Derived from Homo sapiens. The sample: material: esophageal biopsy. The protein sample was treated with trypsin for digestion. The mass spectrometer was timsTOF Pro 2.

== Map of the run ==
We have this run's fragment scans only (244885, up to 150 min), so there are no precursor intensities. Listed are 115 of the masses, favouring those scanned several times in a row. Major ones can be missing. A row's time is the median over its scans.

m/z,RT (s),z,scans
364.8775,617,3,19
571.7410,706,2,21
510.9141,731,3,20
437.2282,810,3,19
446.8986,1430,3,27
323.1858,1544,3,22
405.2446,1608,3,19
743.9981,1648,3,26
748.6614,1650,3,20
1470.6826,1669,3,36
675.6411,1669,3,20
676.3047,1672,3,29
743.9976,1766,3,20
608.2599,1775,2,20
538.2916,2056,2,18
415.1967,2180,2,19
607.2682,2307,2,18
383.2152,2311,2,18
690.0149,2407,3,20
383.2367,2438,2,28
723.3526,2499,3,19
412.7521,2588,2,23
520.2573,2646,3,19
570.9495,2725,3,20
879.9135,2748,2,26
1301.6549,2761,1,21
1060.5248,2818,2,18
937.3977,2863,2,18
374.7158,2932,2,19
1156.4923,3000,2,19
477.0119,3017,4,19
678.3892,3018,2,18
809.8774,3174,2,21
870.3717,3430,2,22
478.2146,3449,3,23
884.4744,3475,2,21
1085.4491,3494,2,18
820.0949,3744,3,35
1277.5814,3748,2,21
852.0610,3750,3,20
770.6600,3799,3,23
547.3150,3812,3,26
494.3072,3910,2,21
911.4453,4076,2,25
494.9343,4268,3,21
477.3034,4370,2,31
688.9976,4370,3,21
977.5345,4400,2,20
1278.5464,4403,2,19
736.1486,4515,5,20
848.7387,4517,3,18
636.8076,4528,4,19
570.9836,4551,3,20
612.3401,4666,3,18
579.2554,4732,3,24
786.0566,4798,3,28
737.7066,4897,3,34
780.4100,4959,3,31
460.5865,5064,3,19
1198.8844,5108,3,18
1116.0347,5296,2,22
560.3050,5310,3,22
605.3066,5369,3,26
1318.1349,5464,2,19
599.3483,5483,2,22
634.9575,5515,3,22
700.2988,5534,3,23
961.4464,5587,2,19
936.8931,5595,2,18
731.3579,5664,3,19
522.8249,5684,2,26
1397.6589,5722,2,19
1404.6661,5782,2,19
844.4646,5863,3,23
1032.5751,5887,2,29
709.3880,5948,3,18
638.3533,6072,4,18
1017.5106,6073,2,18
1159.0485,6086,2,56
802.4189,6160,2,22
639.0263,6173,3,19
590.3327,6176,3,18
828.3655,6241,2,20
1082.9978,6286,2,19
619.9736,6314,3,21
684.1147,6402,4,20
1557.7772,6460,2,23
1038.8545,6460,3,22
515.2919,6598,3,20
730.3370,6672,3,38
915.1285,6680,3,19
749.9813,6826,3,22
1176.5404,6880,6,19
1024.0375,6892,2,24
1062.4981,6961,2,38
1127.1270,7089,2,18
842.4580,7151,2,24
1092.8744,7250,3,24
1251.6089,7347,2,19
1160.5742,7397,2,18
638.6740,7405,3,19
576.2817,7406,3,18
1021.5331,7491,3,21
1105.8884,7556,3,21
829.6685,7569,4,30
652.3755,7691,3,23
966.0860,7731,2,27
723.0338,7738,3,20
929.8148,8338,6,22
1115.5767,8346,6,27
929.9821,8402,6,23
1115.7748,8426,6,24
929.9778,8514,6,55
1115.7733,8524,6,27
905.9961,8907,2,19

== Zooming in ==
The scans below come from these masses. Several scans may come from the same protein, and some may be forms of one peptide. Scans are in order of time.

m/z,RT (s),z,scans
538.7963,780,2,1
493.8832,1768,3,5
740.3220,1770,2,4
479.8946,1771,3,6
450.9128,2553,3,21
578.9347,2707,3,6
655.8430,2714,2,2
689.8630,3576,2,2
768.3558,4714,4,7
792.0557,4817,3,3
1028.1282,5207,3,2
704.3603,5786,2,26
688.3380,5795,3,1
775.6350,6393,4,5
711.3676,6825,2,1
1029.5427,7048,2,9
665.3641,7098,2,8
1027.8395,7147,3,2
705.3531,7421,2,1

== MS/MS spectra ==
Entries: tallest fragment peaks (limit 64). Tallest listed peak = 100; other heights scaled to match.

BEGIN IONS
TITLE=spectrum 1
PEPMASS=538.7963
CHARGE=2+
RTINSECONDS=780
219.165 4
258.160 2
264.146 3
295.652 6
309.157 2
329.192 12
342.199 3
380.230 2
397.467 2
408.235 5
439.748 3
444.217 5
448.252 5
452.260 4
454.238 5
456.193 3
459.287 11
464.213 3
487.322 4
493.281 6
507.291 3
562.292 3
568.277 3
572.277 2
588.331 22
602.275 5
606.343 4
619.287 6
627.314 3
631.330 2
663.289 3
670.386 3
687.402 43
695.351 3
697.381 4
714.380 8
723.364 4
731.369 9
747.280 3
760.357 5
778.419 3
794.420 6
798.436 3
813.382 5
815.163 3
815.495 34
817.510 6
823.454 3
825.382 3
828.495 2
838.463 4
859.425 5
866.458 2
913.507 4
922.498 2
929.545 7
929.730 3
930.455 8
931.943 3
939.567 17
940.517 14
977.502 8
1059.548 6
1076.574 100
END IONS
Peptide: M[Oxidation]NKVELQAK, very likely
Fragment ions: 342.199 internal-VEL | 459.287 y(4) | 588.331 y(5) | 670.386 y(6)-NH3 | 687.402 y(6) | 731.369 b(6) | 815.495 y(7) | 859.425 b(7) | 929.545 y(8) | 930.455 b(8) | 1076.574 parent

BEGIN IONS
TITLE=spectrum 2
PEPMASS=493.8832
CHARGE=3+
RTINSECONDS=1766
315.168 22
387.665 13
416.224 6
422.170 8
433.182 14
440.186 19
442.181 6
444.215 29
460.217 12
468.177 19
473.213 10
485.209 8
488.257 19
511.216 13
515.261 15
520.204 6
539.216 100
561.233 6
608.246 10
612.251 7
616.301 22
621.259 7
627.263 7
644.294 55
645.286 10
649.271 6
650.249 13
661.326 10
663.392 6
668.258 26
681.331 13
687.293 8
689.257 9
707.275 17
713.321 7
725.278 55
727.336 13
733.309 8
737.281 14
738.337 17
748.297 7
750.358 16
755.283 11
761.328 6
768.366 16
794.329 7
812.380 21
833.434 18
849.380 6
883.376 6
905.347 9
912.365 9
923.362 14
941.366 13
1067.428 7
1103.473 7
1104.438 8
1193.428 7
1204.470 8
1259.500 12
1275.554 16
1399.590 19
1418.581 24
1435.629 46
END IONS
Peptide: SRAEAESWYQTK, carrying an aluminium ion in place of three protons (+23.958 Da) at an undetermined site, very likely
Fragment ions: 468.177 b(4) | 511.216 a(5) | 539.216 b(5) | 608.246 b(10)-NH3^2 | 650.249 b(6)-H2O | 668.258 b(6) | 737.281 b(7)-H2O | 755.283 b(7) | 812.380 y(6) | 923.362 b(8)-H2O | 941.366 b(8) | 1104.438 b(9)

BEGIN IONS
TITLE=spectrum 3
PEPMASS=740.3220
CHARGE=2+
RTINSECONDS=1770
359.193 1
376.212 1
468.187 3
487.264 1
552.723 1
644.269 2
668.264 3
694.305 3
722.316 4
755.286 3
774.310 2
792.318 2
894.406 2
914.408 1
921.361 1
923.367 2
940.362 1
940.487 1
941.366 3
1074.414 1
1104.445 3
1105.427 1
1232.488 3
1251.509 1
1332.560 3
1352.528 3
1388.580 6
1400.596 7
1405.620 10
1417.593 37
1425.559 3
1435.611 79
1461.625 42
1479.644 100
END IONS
Peptide: SRAEAESWYQTK, carrying an aluminium ion in place of three protons (+23.958 Da) at an undetermined site, toss-up
Fragment ions: 359.193 y(3)-NH3 | 376.212 y(3) | 552.723 b(9)^2 | 668.264 b(6) | 755.286 b(7) | 923.367 b(8)-H2O | 941.366 b(8) | 1104.445 b(9) | 1232.488 b(10) | 1479.644 parent

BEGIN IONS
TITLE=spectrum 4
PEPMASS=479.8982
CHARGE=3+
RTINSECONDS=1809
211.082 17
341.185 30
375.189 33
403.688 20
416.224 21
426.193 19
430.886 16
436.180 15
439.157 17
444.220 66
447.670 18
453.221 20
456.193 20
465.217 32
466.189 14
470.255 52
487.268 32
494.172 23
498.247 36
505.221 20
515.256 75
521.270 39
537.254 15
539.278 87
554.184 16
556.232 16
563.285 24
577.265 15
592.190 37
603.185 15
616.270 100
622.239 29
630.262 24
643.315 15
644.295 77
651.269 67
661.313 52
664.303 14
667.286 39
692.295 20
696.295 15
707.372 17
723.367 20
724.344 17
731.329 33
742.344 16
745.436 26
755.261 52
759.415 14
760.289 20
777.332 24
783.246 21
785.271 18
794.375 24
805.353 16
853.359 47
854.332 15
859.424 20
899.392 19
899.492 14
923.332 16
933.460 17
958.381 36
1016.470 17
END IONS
Peptide: none found

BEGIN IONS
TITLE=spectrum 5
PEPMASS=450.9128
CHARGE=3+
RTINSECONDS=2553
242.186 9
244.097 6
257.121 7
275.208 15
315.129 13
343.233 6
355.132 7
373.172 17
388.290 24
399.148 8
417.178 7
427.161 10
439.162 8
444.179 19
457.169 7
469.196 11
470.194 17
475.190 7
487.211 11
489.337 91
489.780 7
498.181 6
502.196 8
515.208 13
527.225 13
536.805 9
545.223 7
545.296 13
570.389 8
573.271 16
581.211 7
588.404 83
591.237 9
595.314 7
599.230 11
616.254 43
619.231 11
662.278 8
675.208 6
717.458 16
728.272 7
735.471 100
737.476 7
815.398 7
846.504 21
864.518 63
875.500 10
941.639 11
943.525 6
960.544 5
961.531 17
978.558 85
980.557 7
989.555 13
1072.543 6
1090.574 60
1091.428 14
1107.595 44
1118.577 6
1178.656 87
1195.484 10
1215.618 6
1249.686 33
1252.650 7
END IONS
Peptide: TAAENEFVTLKK, near certain
Fragment ions: 242.186 internal-LK | 275.208 y(2) | 315.129 internal-AEN | 343.233 internal-TLK | 373.172 b(4) | 388.290 y(3) | 469.196 b(5)-H2O | 470.194 b(5)-NH3 | 487.211 b(5) | 489.337 y(4) | 489.780 y(8)^2 | 545.296 y(9)-H2O^2 | 570.389 y(5)-H2O | 588.404 y(5) | 599.230 b(6)-NH3 | 616.254 b(6) | 717.458 y(6)-H2O | 735.471 y(6) | 846.504 y(7)-H2O | 864.518 y(7) | 960.544 y(8)-H2O | 961.531 y(8)-NH3 | 978.558 y(8) | 1090.574 y(9)-NH3 | 1107.595 y(9) | 1178.656 y(10) | 1249.686 y(11)

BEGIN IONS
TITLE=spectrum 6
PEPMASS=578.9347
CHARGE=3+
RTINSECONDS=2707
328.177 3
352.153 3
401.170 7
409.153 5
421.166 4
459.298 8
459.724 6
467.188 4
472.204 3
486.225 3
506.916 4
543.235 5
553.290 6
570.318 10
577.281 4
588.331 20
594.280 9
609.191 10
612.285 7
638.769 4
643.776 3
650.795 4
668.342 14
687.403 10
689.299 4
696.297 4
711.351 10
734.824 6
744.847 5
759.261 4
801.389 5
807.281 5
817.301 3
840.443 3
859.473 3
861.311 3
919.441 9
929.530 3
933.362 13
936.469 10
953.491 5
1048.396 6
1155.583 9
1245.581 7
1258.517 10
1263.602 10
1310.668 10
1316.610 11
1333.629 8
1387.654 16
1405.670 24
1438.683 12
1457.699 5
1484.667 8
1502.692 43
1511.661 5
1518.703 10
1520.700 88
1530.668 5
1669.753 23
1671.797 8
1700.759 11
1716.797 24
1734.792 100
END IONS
Peptide: DVDAAYM[Oxidation]NKVELQAK plus an aluminium ion in place of three protons (+23.958 Da), site not determined, very likely
Fragment ions: 401.170 b(4) | 459.298 y(4) | 472.204 b(5) | 594.280 y(5)-H2O | 612.285 y(5) | 638.769 b(11)^2 | 711.351 y(6) | 801.389 y(14)-H2O^2 | 936.469 y(8)-NH3 | 953.491 y(8) | 1245.581 y(10)-H2O | 1258.517 b(11)-H2O | 1263.602 y(10) | 1316.610 y(11)-H2O | 1387.654 y(12)-H2O | 1405.670 y(12) | 1502.692 y(13)-H2O | 1520.700 y(13) | 1734.792 parent

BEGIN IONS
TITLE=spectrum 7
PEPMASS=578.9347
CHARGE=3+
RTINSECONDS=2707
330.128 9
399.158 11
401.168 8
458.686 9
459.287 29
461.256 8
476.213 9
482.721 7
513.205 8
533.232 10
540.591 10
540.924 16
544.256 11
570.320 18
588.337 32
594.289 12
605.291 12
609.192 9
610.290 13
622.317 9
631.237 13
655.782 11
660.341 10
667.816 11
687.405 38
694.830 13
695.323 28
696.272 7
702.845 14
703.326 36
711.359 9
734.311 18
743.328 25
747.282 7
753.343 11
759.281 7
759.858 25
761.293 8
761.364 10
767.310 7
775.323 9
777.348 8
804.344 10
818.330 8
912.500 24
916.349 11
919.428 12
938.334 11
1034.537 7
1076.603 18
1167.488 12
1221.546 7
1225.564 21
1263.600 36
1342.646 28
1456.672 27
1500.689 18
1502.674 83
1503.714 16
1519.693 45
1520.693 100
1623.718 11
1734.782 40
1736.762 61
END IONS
Peptide: DVDAAYM[Oxidation]NKVELQAK with an aluminium ion in place of three protons (+23.958 Da); the site is not settled, toss-up
Fragment ions: 330.128 b(3) | 401.168 b(4) | 459.287 y(4) | 540.591 y(14)^3 | 540.924 y(14)^3 iso1 | 594.289 y(5)-H2O | 667.816 y(11)^2 | 694.830 y(12)-NH3^2 | 703.326 y(12)^2 | 711.359 y(6) | 1263.600 y(10) | 1502.674 y(13)-H2O | 1520.693 y(13) | 1734.782 parent

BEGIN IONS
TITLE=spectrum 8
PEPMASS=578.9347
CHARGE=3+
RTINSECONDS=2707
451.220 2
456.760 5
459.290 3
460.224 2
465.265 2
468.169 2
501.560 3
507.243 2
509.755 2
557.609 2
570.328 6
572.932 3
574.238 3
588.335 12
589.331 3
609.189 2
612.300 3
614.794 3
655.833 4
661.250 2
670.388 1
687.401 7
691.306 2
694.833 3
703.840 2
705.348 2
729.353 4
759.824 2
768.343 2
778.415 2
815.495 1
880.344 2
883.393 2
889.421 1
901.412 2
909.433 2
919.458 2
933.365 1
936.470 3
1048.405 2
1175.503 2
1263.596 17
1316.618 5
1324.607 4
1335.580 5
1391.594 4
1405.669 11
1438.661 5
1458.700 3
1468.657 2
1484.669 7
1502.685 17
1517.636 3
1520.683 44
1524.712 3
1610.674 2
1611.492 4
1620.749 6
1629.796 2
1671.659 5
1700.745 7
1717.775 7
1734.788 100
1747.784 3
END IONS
Relative to scan 1, this peptide measures about 658.20 Da heavier. Shared peaks include scan 1's y(4), y(5), y(6) and y(7). Shifted by that mass: that scan's b(7) to 1517.636 (b(13) here).
Peptide: DVDAAYM[Oxidation]NKVELQAK with an aluminium ion in place of three protons (+23.958 Da) (unlocalised), very likely
Fragment ions: 456.760 y(8)-NH3^2 | 459.290 y(4) | 570.328 y(5)-H2O | 572.932 parent-H2O^3 | 574.238 b(10)^2 | 588.335 y(5) | 655.833 y(11)^2 | 670.388 y(6)-NH3 | 687.401 y(6) | 815.495 y(7) | 1048.405 b(9) | 1502.685 y(13)-H2O | 1517.636 b(13) | 1520.683 y(13) | 1734.788 parent

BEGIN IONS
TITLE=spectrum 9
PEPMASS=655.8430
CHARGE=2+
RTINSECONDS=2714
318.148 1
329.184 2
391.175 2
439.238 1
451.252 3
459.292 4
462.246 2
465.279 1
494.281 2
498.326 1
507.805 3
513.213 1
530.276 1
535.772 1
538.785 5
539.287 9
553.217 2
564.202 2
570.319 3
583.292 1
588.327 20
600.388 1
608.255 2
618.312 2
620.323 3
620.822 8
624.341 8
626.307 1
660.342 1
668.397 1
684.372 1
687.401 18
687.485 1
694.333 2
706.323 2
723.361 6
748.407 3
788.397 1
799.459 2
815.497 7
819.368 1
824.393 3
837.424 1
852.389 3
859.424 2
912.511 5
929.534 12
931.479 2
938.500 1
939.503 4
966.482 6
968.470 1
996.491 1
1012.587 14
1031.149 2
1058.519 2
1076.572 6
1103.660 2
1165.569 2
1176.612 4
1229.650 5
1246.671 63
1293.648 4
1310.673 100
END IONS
Relative to scan 1, the neutral mass is about 234.09 Da heavier. The peaks in common include scan 1's y(4), y(5), y(6), y(7) and y(8).
Peptide: AYM[Oxidation]NKVELQAK, near certain
Fragment ions: 329.184 y(3)-NH3 | 459.292 y(4) | 465.279 y(8)^2 | 530.276 y(9)-NH3^2 | 538.785 y(9)^2 | 570.319 y(5)-H2O | 588.327 y(5) | 620.323 y(10)^2 | 687.401 y(6) | 706.323 b(6)-NH3 | 815.497 y(7) | 824.393 a(7) | 852.389 b(7) | 912.511 y(8)-NH3 | 929.534 y(8) | 1076.572 y(9) | 1310.673 parent

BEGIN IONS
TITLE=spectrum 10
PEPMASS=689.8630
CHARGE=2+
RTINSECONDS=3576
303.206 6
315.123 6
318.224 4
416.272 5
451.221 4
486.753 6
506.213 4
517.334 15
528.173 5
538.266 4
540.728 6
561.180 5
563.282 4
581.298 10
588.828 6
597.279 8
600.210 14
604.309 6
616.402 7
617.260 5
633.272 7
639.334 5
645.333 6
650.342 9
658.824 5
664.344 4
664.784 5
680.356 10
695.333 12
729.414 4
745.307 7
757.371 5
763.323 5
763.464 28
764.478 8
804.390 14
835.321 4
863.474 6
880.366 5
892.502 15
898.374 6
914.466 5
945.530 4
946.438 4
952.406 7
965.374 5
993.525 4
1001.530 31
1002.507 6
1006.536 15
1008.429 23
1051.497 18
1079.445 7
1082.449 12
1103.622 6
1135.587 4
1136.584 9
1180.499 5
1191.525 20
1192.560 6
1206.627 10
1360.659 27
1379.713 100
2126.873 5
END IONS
Compared with scan 5, the neutral mass is about 27.99 Da heavier. Moved by the same mass: scan 5's y(2) to 303.206, y(4) to 517.334, y(5) to 616.402, y(6) to 763.464, y(7) to 892.502.
Peptide: TAAENEFVTLK[Formyl]K, likely or TAAENEFVTLKK[Formyl], long shot or TAAENEFVT[Formyl]LKK, long shot
Localization is not certain.
Fragment ions (best match): 303.206 y(2) | 517.334 y(4) | 616.402 y(5) | 639.334 y(11)^2 | 745.307 b(7)-H2O | 763.323 b(7) | 763.464 y(6) | 892.502 y(7) | 1006.536 y(8) | 1135.587 y(9) | 1206.627 y(10)

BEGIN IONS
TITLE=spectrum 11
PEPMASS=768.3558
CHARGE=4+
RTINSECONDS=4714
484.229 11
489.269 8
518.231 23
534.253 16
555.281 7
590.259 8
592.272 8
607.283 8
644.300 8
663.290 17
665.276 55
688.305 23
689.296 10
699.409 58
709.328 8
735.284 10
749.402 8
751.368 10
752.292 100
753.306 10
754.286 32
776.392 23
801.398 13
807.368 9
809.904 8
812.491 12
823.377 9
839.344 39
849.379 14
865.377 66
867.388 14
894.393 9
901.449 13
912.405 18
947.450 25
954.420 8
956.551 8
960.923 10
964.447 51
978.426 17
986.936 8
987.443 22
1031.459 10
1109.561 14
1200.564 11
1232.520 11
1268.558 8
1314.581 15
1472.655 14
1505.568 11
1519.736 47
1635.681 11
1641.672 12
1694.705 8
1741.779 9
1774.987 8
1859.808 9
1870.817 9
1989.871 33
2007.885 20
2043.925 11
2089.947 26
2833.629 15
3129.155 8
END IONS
Peptide: ALYDAELSQM[Oxidation]QTHISDTSVVLSM[Oxidation]DNNR, very likely
Fragment ions: 518.231 y(4) | 534.253 b(5) | 663.290 b(6) | 665.276 y(5) | 735.284 y(6)-NH3 | 752.292 y(6) | 776.392 b(7) | 865.377 y(7) | 894.393 y(16)-NH3^2 | 960.923 b(17)^2 | 964.447 y(8) | 1031.459 y(18)-H2O^2 | 1268.558 b(23)-NH3^2 | 1989.871 b(18)-H2O | 2007.885 b(18) | 2089.947 b(19)-NH3

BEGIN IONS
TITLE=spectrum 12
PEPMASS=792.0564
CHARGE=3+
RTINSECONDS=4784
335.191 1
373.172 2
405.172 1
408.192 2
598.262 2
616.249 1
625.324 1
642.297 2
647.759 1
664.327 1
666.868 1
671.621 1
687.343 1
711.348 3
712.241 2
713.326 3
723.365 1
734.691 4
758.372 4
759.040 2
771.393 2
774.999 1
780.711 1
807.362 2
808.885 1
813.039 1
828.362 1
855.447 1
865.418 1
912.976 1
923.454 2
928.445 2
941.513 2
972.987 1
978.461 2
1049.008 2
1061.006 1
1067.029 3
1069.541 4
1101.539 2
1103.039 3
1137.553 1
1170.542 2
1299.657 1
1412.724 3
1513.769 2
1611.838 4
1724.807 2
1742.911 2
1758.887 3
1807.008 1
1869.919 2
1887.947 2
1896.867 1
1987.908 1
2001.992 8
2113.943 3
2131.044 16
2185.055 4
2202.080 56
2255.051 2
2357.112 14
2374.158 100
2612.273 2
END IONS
Against scan 5, this peptide measures about 1023.43 Da heavier. Recurring here: scan 5's b(4) and b(6). Moved by the same mass: scan 5's y(5) to 1611.838 (y(14) here), y(6) to 1758.887 (y(15) here), y(7) to 1887.947 (y(16) here), y(8) to 2001.992 (y(17) here), y(9) to 2131.044 (y(18) here).
Peptide: TAAENEFVTLKKDVDAAYM[Oxidation]NK, very likely or TAAENEFVTLKKDVDSAYMNK, long shot
More than one peptide fits the precursor and some of the fragments.
Fragment ions (best match): 373.172 b(4) | 408.192 y(3) | 616.249 b(6) | 642.297 y(5) | 666.868 b(12)^2 | 713.326 y(6) | 734.691 y(19)^3 | 758.372 y(20)^3 | 828.362 y(7) | 1049.008 b(19)-NH3^2 | 1069.541 y(19)-CH4SO^2 | 1101.539 y(19)^2 | 1170.542 y(10) | 1611.838 y(14) | 1758.887 y(15) | 1869.919 y(16)-H2O | 1887.947 y(16) | 2001.992 y(17) | 2131.044 y(18) | 2185.055 y(19)-NH3 | 2202.080 y(19) | 2374.158 parent

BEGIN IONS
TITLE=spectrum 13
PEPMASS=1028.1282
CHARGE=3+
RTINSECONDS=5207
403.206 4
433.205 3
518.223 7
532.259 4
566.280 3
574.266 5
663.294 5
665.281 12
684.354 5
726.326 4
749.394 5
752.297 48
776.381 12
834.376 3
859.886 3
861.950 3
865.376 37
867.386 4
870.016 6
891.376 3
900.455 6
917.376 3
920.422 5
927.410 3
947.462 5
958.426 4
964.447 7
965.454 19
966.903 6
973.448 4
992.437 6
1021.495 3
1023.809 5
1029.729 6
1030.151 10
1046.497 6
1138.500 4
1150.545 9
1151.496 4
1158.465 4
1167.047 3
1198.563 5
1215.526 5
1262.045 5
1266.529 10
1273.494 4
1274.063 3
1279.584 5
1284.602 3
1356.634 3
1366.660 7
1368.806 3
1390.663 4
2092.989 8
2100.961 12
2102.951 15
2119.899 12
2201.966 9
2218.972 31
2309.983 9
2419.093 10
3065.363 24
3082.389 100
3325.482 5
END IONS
Peptide: ALYDAELSQMQTHISDT[Formyl]SVVLSM[Oxidation]DNNR, long shot
Fragment ions: 403.206 y(3) | 518.223 y(4) | 532.259 y(9)^2 | 663.294 b(6) | 752.297 y(6) | 776.381 b(7) | 865.376 y(7) | 958.426 b(17)-NH3^2 | 964.447 y(8) | 973.448 b(9)-H2O | 1046.497 y(9)-NH3 | 1150.545 y(10) | 1279.584 y(11) | 2100.961 b(19)-H2O | 2201.966 y(19)-H2O | 3082.389 parent

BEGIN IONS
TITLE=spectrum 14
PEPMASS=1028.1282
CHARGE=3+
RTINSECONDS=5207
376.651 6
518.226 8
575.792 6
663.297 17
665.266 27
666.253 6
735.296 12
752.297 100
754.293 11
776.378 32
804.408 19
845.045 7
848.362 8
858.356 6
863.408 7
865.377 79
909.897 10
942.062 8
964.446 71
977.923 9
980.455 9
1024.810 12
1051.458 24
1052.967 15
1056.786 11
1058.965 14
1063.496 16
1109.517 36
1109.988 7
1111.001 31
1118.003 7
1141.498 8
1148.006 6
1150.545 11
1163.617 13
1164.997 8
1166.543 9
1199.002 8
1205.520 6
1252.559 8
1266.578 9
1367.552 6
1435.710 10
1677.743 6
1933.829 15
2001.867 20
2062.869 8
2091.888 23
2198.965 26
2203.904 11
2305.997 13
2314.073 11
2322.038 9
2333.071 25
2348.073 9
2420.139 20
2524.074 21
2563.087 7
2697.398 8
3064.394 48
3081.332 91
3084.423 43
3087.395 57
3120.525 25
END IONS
Peptide: ALYDAELSQMQTHISDT[Formyl]SVVLSM[Oxidation]DNNR, long shot or ALYDAELSQMQT[Formyl]HISDTSVVLSM[Oxidation]DNNR, long shot or ALYDAELSQMQTHIS[Formyl]DTSVVLSM[Oxidation]DNNR, long shot
Localization is not certain.
Fragment ions (best match): 376.651 y(6)^2 | 518.226 y(4) | 663.297 b(6) | 665.266 y(5) | 752.297 y(6) | 776.378 b(7) | 848.362 y(7)-NH3 | 863.408 b(8) | 865.377 y(7) | 964.446 y(8) | 1051.458 b(19)-NH3^2 | 1109.517 b(20)^2 | 1150.545 y(10) | 1266.578 y(22)-NH3^2 | 2001.867 b(18)-H2O | 2314.073 b(21)-NH3

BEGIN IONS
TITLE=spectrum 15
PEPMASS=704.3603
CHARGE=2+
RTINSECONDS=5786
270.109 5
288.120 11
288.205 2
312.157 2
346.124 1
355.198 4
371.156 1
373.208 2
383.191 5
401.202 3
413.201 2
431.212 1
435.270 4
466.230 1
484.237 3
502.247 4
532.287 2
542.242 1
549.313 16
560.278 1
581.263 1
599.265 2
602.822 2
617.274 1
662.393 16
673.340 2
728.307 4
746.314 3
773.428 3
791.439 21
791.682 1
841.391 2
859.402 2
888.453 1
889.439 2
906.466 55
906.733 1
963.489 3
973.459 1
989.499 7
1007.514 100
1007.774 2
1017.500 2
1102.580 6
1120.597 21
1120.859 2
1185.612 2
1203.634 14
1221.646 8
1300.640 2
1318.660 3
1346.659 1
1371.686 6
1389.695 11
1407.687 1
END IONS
Peptide: ADTLTDEINFLR, near certain
Fragment ions: 270.109 b(3)-H2O | 288.120 b(3) | 288.205 y(2) | 346.124 internal-TDE | 373.208 a(4) | 383.191 b(4)-H2O | 401.202 b(4) | 431.212 internal-DTLT | 435.270 y(3) | 484.237 b(5)-H2O | 502.247 b(5) | 532.287 y(4)-NH3 | 549.313 y(4) | 599.265 b(6)-H2O | 617.274 b(6) | 662.393 y(5) | 728.307 b(7)-H2O | 746.314 b(7) | 773.428 y(6)-H2O | 791.439 y(6) | 841.391 b(8)-H2O | 859.402 b(8) | 888.453 y(7)-H2O | 889.439 y(7)-NH3 | 906.466 y(7) | 989.499 y(8)-H2O | 1007.514 y(8) | 1102.580 y(9)-H2O | 1120.597 y(9) | 1203.634 y(10)-H2O | 1221.646 y(10) | 1318.660 y(11)-H2O

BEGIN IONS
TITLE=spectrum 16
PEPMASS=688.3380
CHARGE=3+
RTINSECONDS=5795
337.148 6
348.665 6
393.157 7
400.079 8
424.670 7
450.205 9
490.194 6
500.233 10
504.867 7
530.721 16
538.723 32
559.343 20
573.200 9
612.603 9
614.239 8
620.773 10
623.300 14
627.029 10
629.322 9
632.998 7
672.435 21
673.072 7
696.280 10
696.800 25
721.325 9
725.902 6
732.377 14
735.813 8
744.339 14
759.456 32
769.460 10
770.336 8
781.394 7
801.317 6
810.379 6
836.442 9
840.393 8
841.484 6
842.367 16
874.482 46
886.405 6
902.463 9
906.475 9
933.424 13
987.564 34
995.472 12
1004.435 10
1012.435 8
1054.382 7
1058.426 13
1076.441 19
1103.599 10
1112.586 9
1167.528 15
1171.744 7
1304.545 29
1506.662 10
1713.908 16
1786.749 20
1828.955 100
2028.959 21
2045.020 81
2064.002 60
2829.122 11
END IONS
Peptide: SM[Oxidation]DNNRNLDLDSIIAEVK, very likely
Fragment ions: 424.670 b(7)^2 | 538.723 b(9)^2 | 559.343 y(5) | 672.435 y(6) | 759.456 y(7) | 874.482 y(8) | 906.475 y(16)-NH3^2 | 987.564 y(9) | 1012.435 b(9)-CH4SO | 1058.426 b(9)-H2O | 1076.441 b(9) | 1304.545 b(11) | 1713.908 y(15) | 1828.955 y(16)

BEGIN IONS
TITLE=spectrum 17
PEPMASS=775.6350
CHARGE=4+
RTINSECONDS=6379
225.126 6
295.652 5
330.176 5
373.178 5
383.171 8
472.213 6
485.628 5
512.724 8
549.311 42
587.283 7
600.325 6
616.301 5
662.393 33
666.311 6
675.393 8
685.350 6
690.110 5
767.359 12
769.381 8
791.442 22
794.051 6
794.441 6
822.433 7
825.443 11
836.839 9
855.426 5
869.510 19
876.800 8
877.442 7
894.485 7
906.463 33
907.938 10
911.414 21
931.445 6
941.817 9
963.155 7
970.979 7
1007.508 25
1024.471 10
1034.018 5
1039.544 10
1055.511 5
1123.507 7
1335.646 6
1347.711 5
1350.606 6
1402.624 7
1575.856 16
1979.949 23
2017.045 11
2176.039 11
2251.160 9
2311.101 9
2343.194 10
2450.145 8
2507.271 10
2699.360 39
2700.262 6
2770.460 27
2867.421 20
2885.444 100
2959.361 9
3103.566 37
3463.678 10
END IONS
Compared with scan 15, this peptide measures about 1691.80 Da heavier. The peaks in common include scan 15's y(4), y(5), y(6), y(7) and y(8). Moved by the same mass: that scan's b(3) to 1979.949 (b(18) here).
Peptide: DVDAAYM[Oxidation]NKVELQAKADTLTDEINFLR, near certain
Fragment ions: 472.213 b(5) | 512.724 b(9)^2 | 549.311 y(4) | 662.393 y(5) | 791.442 y(6) | 822.433 y(21)^3 | 876.800 y(22)^3 | 906.463 y(7) | 931.445 b(17)-NH3^2 | 1007.508 y(8) | 1123.507 b(10) | 1979.949 b(18) | 2176.039 b(20)-H2O | 2699.360 y(23) | 2770.460 y(24) | 2867.421 y(25)-H2O | 2885.444 y(25)

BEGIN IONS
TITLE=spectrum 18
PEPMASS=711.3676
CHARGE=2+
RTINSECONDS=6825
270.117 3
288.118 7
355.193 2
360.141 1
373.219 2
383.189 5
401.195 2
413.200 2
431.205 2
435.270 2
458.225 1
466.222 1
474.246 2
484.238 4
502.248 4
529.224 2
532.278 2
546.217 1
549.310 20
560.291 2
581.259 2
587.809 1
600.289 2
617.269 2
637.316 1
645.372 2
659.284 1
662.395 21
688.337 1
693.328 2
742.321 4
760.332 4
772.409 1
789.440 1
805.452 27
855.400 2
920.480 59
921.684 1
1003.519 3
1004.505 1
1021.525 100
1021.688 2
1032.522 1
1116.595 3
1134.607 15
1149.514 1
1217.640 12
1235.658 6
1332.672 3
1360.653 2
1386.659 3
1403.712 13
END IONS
Compared with scan 15, this peptide measures about 14.01 Da heavier. Recurring here: scan 15's b(3), b(5), b(6), y(3), y(4) and y(5). Shifted by that mass: scan 15's b(7) to 760.332, y(6) to 805.452, y(7) to 920.480, y(8) to 1021.525, y(9) to 1134.607.
Peptide: ADTLTDE[Methyl]INFLR, very likely
Fragment ions: 288.118 b(3) | 360.141 internal-TDE[Methyl] | 383.189 b(4)-H2O | 435.270 y(3) | 484.238 b(5)-H2O | 502.248 b(5) | 549.310 y(4) | 617.269 b(6) | 645.372 y(5)-NH3 | 662.395 y(5) | 742.321 b(7)-H2O | 760.332 b(7) | 805.452 y(6) | 855.400 b(8)-H2O | 920.480 y(7) | 1003.519 y(8)-H2O | 1004.505 y(8)-NH3 | 1021.525 y(8) | 1116.595 y(9)-H2O | 1134.607 y(9) | 1217.640 y(10)-H2O | 1235.658 y(10) | 1332.672 y(11)-H2O

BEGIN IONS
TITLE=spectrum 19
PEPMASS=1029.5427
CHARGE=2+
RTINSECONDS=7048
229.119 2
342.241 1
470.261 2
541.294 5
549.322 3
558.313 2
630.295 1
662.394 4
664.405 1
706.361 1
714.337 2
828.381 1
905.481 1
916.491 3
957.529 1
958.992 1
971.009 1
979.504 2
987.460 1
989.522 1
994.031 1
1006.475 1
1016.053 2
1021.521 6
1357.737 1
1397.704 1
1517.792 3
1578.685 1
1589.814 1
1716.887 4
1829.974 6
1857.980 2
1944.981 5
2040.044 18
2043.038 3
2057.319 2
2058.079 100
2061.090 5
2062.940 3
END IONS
Peptide: VELQAKAD[Dehydrated]TLTDEINFLR, long shot or VELQAKADTLTD[Dehydrated]EINFLR, long shot or VELQAKADTLT[Dehydrated]DEINFLR, long shot or VELQAKADT[Dehydrated]LTDEINFLR, long shot
Localization is not certain.
Fragment ions (best match): 229.119 b(2) | 470.261 b(4) | 541.294 b(5) | 549.322 y(4) | 662.394 y(5) | 971.009 y(17)-H2O^2 | 989.522 y(8)-H2O | 1517.792 y(13) | 1716.887 y(15) | 1829.974 y(16) | 2058.079 parent

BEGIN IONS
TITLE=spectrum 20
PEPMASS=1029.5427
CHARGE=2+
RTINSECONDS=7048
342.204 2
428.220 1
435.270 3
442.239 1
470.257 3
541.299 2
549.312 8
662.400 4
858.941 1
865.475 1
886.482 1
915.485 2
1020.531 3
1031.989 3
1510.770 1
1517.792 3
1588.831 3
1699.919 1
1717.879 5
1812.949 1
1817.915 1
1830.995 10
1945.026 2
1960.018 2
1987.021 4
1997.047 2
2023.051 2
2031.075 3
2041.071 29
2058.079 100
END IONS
Peptide: VELQAKAD[Dehydrated]TLTDEINFLR, long shot or VELQAKADTLTD[Dehydrated]EINFLR, long shot or VELQAKADT[Dehydrated]LTDEINFLR, long shot or VELQAKADTLT[Dehydrated]DEINFLR, long shot
Localization is not certain.
Fragment ions (best match): 342.204 b(3) | 435.270 y(3) | 470.257 b(4) | 541.299 b(5) | 549.312 y(4) | 662.400 y(5) | 858.941 y(15)^2 | 915.485 y(16)^2 | 1020.531 parent-H2O^2 | 1517.792 y(13) | 1588.831 y(14) | 1812.949 y(16)-NH3 | 2058.079 parent

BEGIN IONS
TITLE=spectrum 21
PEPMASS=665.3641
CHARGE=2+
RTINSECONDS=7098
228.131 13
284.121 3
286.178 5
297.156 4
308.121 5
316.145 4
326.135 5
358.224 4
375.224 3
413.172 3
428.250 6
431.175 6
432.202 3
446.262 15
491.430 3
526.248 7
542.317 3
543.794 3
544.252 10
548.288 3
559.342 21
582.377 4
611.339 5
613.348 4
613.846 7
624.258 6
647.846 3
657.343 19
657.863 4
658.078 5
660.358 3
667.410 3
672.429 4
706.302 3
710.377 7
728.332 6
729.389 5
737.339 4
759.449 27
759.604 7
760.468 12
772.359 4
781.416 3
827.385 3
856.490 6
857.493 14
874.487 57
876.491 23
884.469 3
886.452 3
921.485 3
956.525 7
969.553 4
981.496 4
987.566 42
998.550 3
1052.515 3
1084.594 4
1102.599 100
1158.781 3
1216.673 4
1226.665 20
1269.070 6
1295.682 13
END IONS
Relative to scan 16, the neutral mass is about 733.28 Da lighter. The peaks in common include scan 16's y(5), y(6), y(7), y(8) and y(9).
Peptide: NLDLDSIIAEVK, near certain
Fragment ions: 228.131 b(2) | 326.135 b(3)-NH3 | 375.224 y(3) | 428.250 y(4)-H2O | 431.175 internal-DLDS | 446.262 y(4) | 542.317 y(5)-NH3 | 559.342 y(5) | 672.429 y(6) | 759.449 y(7) | 856.490 y(8)-H2O | 874.487 y(8) | 884.469 b(8) | 969.553 y(9)-H2O | 987.566 y(9) | 1084.594 y(10)-H2O | 1102.599 y(10)

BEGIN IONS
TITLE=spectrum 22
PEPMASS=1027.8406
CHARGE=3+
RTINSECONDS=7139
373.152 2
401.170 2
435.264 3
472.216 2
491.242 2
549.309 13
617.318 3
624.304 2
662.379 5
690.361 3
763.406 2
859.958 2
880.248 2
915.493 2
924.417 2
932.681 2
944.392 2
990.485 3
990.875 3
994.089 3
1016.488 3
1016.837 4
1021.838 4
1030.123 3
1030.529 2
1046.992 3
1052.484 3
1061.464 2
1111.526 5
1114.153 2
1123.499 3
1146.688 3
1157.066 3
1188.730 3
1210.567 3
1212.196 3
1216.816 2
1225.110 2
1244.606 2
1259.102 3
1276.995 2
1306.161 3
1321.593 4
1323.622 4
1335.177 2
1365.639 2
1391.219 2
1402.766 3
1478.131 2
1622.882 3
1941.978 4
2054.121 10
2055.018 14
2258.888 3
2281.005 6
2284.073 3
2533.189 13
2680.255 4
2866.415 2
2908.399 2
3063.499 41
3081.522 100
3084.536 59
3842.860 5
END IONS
Peptide: DVDAAYM[Oxidation]NKVELQAKAD[Dehydrated]TLTDEINFLR, long shot or DVDAAYM[Oxidation]NKVELQAKADT[Dehydrated]LTDEINFLR, long shot or DVDAAYM[Oxidation]NKVELQAKADTLTD[Dehydrated]EINFLR, long shot
Localization is not certain.
Fragment ions (best match): 401.170 b(4) | 435.264 y(3) | 549.309 y(4) | 915.493 y(16)^2 | 990.485 y(8)-NH3 | 1021.838 parent-H2O^3 | 1123.499 b(10) | 1210.567 b(22)^2 | 1365.639 b(12) | 1941.978 y(17)-NH3 | 2533.189 b(23) | 3081.522 parent

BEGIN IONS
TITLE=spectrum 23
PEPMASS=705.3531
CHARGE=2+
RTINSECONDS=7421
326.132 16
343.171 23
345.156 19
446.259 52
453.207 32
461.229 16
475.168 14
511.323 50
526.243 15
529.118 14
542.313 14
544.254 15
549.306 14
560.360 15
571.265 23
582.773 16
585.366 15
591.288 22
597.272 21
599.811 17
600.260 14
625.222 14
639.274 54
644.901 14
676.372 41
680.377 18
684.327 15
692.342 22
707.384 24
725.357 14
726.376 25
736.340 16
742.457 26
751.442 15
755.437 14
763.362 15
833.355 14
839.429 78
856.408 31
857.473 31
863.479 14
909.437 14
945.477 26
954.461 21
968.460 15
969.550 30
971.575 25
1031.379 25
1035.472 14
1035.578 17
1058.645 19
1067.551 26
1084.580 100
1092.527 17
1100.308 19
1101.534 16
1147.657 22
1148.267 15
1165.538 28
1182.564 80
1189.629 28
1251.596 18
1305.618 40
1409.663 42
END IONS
Relative to scan 21, this peptide measures about 79.98 Da heavier. Recurring here: that scan's y(4). Moved by the same mass: that scan's y(7) to 839.429, y(8) to 954.461, y(9) to 1067.551, y(10) to 1182.564.
Peptide: NLDLDS[Phospho]IIAEVK, very likely
Fragment ions: 326.132 b(3)-NH3 | 446.259 y(4) | 542.313 y(5)-NH3 | 571.265 b(5) | 582.773 y(10)-H2O^2 | 833.355 b(7)-H2O | 839.429 y(7) | 954.461 y(8) | 969.550 y(9)-H3PO4 | 1035.472 b(9) | 1067.551 y(9) | 1084.580 y(10)-H3PO4 | 1165.538 y(10)-NH3 | 1182.564 y(10)

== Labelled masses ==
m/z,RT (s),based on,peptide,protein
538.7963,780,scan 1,M[Oxidation]NKVELQAK,"KRT6A (or a close relative), a contaminant"
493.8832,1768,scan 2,SRAEAESWYQTK with an aluminium ion in place of three protons (+23.958 Da); the site is not settled,"KRT6A (or a close relative), a contaminant"
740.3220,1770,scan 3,"SRAEAESWYQTK and an aluminium ion in place of three protons (+23.958 Da), position not fixed by the fragments (only a guess)","KRT6A (or a close relative), a contaminant, if the peptide is right"
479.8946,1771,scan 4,unassigned,-
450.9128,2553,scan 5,TAAENEFVTLKK,"KRT6A (or a close relative), a contaminant"
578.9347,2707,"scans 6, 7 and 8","DVDAAYM[Oxidation]NKVELQAK plus an aluminium ion in place of three protons (+23.958 Da), site not determined","KRT6A (or a close relative), a contaminant"
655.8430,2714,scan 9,AYM[Oxidation]NKVELQAK,"KRT6A (or a close relative), a contaminant"
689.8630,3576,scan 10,TAAENEFVTLK[Formyl]K (site uncertain),"KRT6A (or a close relative), a contaminant"
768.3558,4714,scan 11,ALYDAELSQM[Oxidation]QTHISDTSVVLSM[Oxidation]DNNR,"KRT6A (or a close relative), a contaminant"
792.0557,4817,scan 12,TAAENEFVTLKKDVDAAYM[Oxidation]NK,"KRT6A (or a close relative), a contaminant"
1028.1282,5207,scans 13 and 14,ALYDAELSQMQTHISDT[Formyl]SVVLSM[Oxidation]DNNR (only a guess),"KRT6A (or a close relative), a contaminant, if the peptide is right"
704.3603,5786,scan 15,ADTLTDEINFLR,"KRT6A (or a close relative), a contaminant"
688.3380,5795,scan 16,SM[Oxidation]DNNRNLDLDSIIAEVK,"KRT6A (or a close relative), a contaminant"
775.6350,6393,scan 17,DVDAAYM[Oxidation]NKVELQAKADTLTDEINFLR,"KRT6A (or a close relative), a contaminant"
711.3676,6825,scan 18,ADTLTDE[Methyl]INFLR,"KRT6A (or a close relative), a contaminant"
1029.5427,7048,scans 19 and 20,VELQAKAD[Dehydrated]TLTDEINFLR (only a guess),"KRT6A (or a close relative), a contaminant, if the peptide is right"
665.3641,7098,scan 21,NLDLDSIIAEVK,"KRT6A (or a close relative), a contaminant"
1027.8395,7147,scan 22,DVDAAYM[Oxidation]NKVELQAKAD[Dehydrated]TLTDEINFLR (only a guess),"KRT6A (or a close relative), a contaminant, if the peptide is right"
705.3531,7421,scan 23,NLDLDS[Phospho]IIAEVK,"KRT6A (or a close relative), a contaminant"

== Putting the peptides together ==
- Scans 1, 2, 5, 6, 8, 9, 10, 11, 12, 15, 16, 17, 18, 21 and 23: 11 peptides of Keratin, type II cytoskeletal 6A (KRT6A, P02538), a common contaminant. These scans cover residues 261-338 and 348-359 of its 564 residues. Each could also come from a close relative. Scans 3, 7, 13, 14, 19, 20 and 22 may belong here too.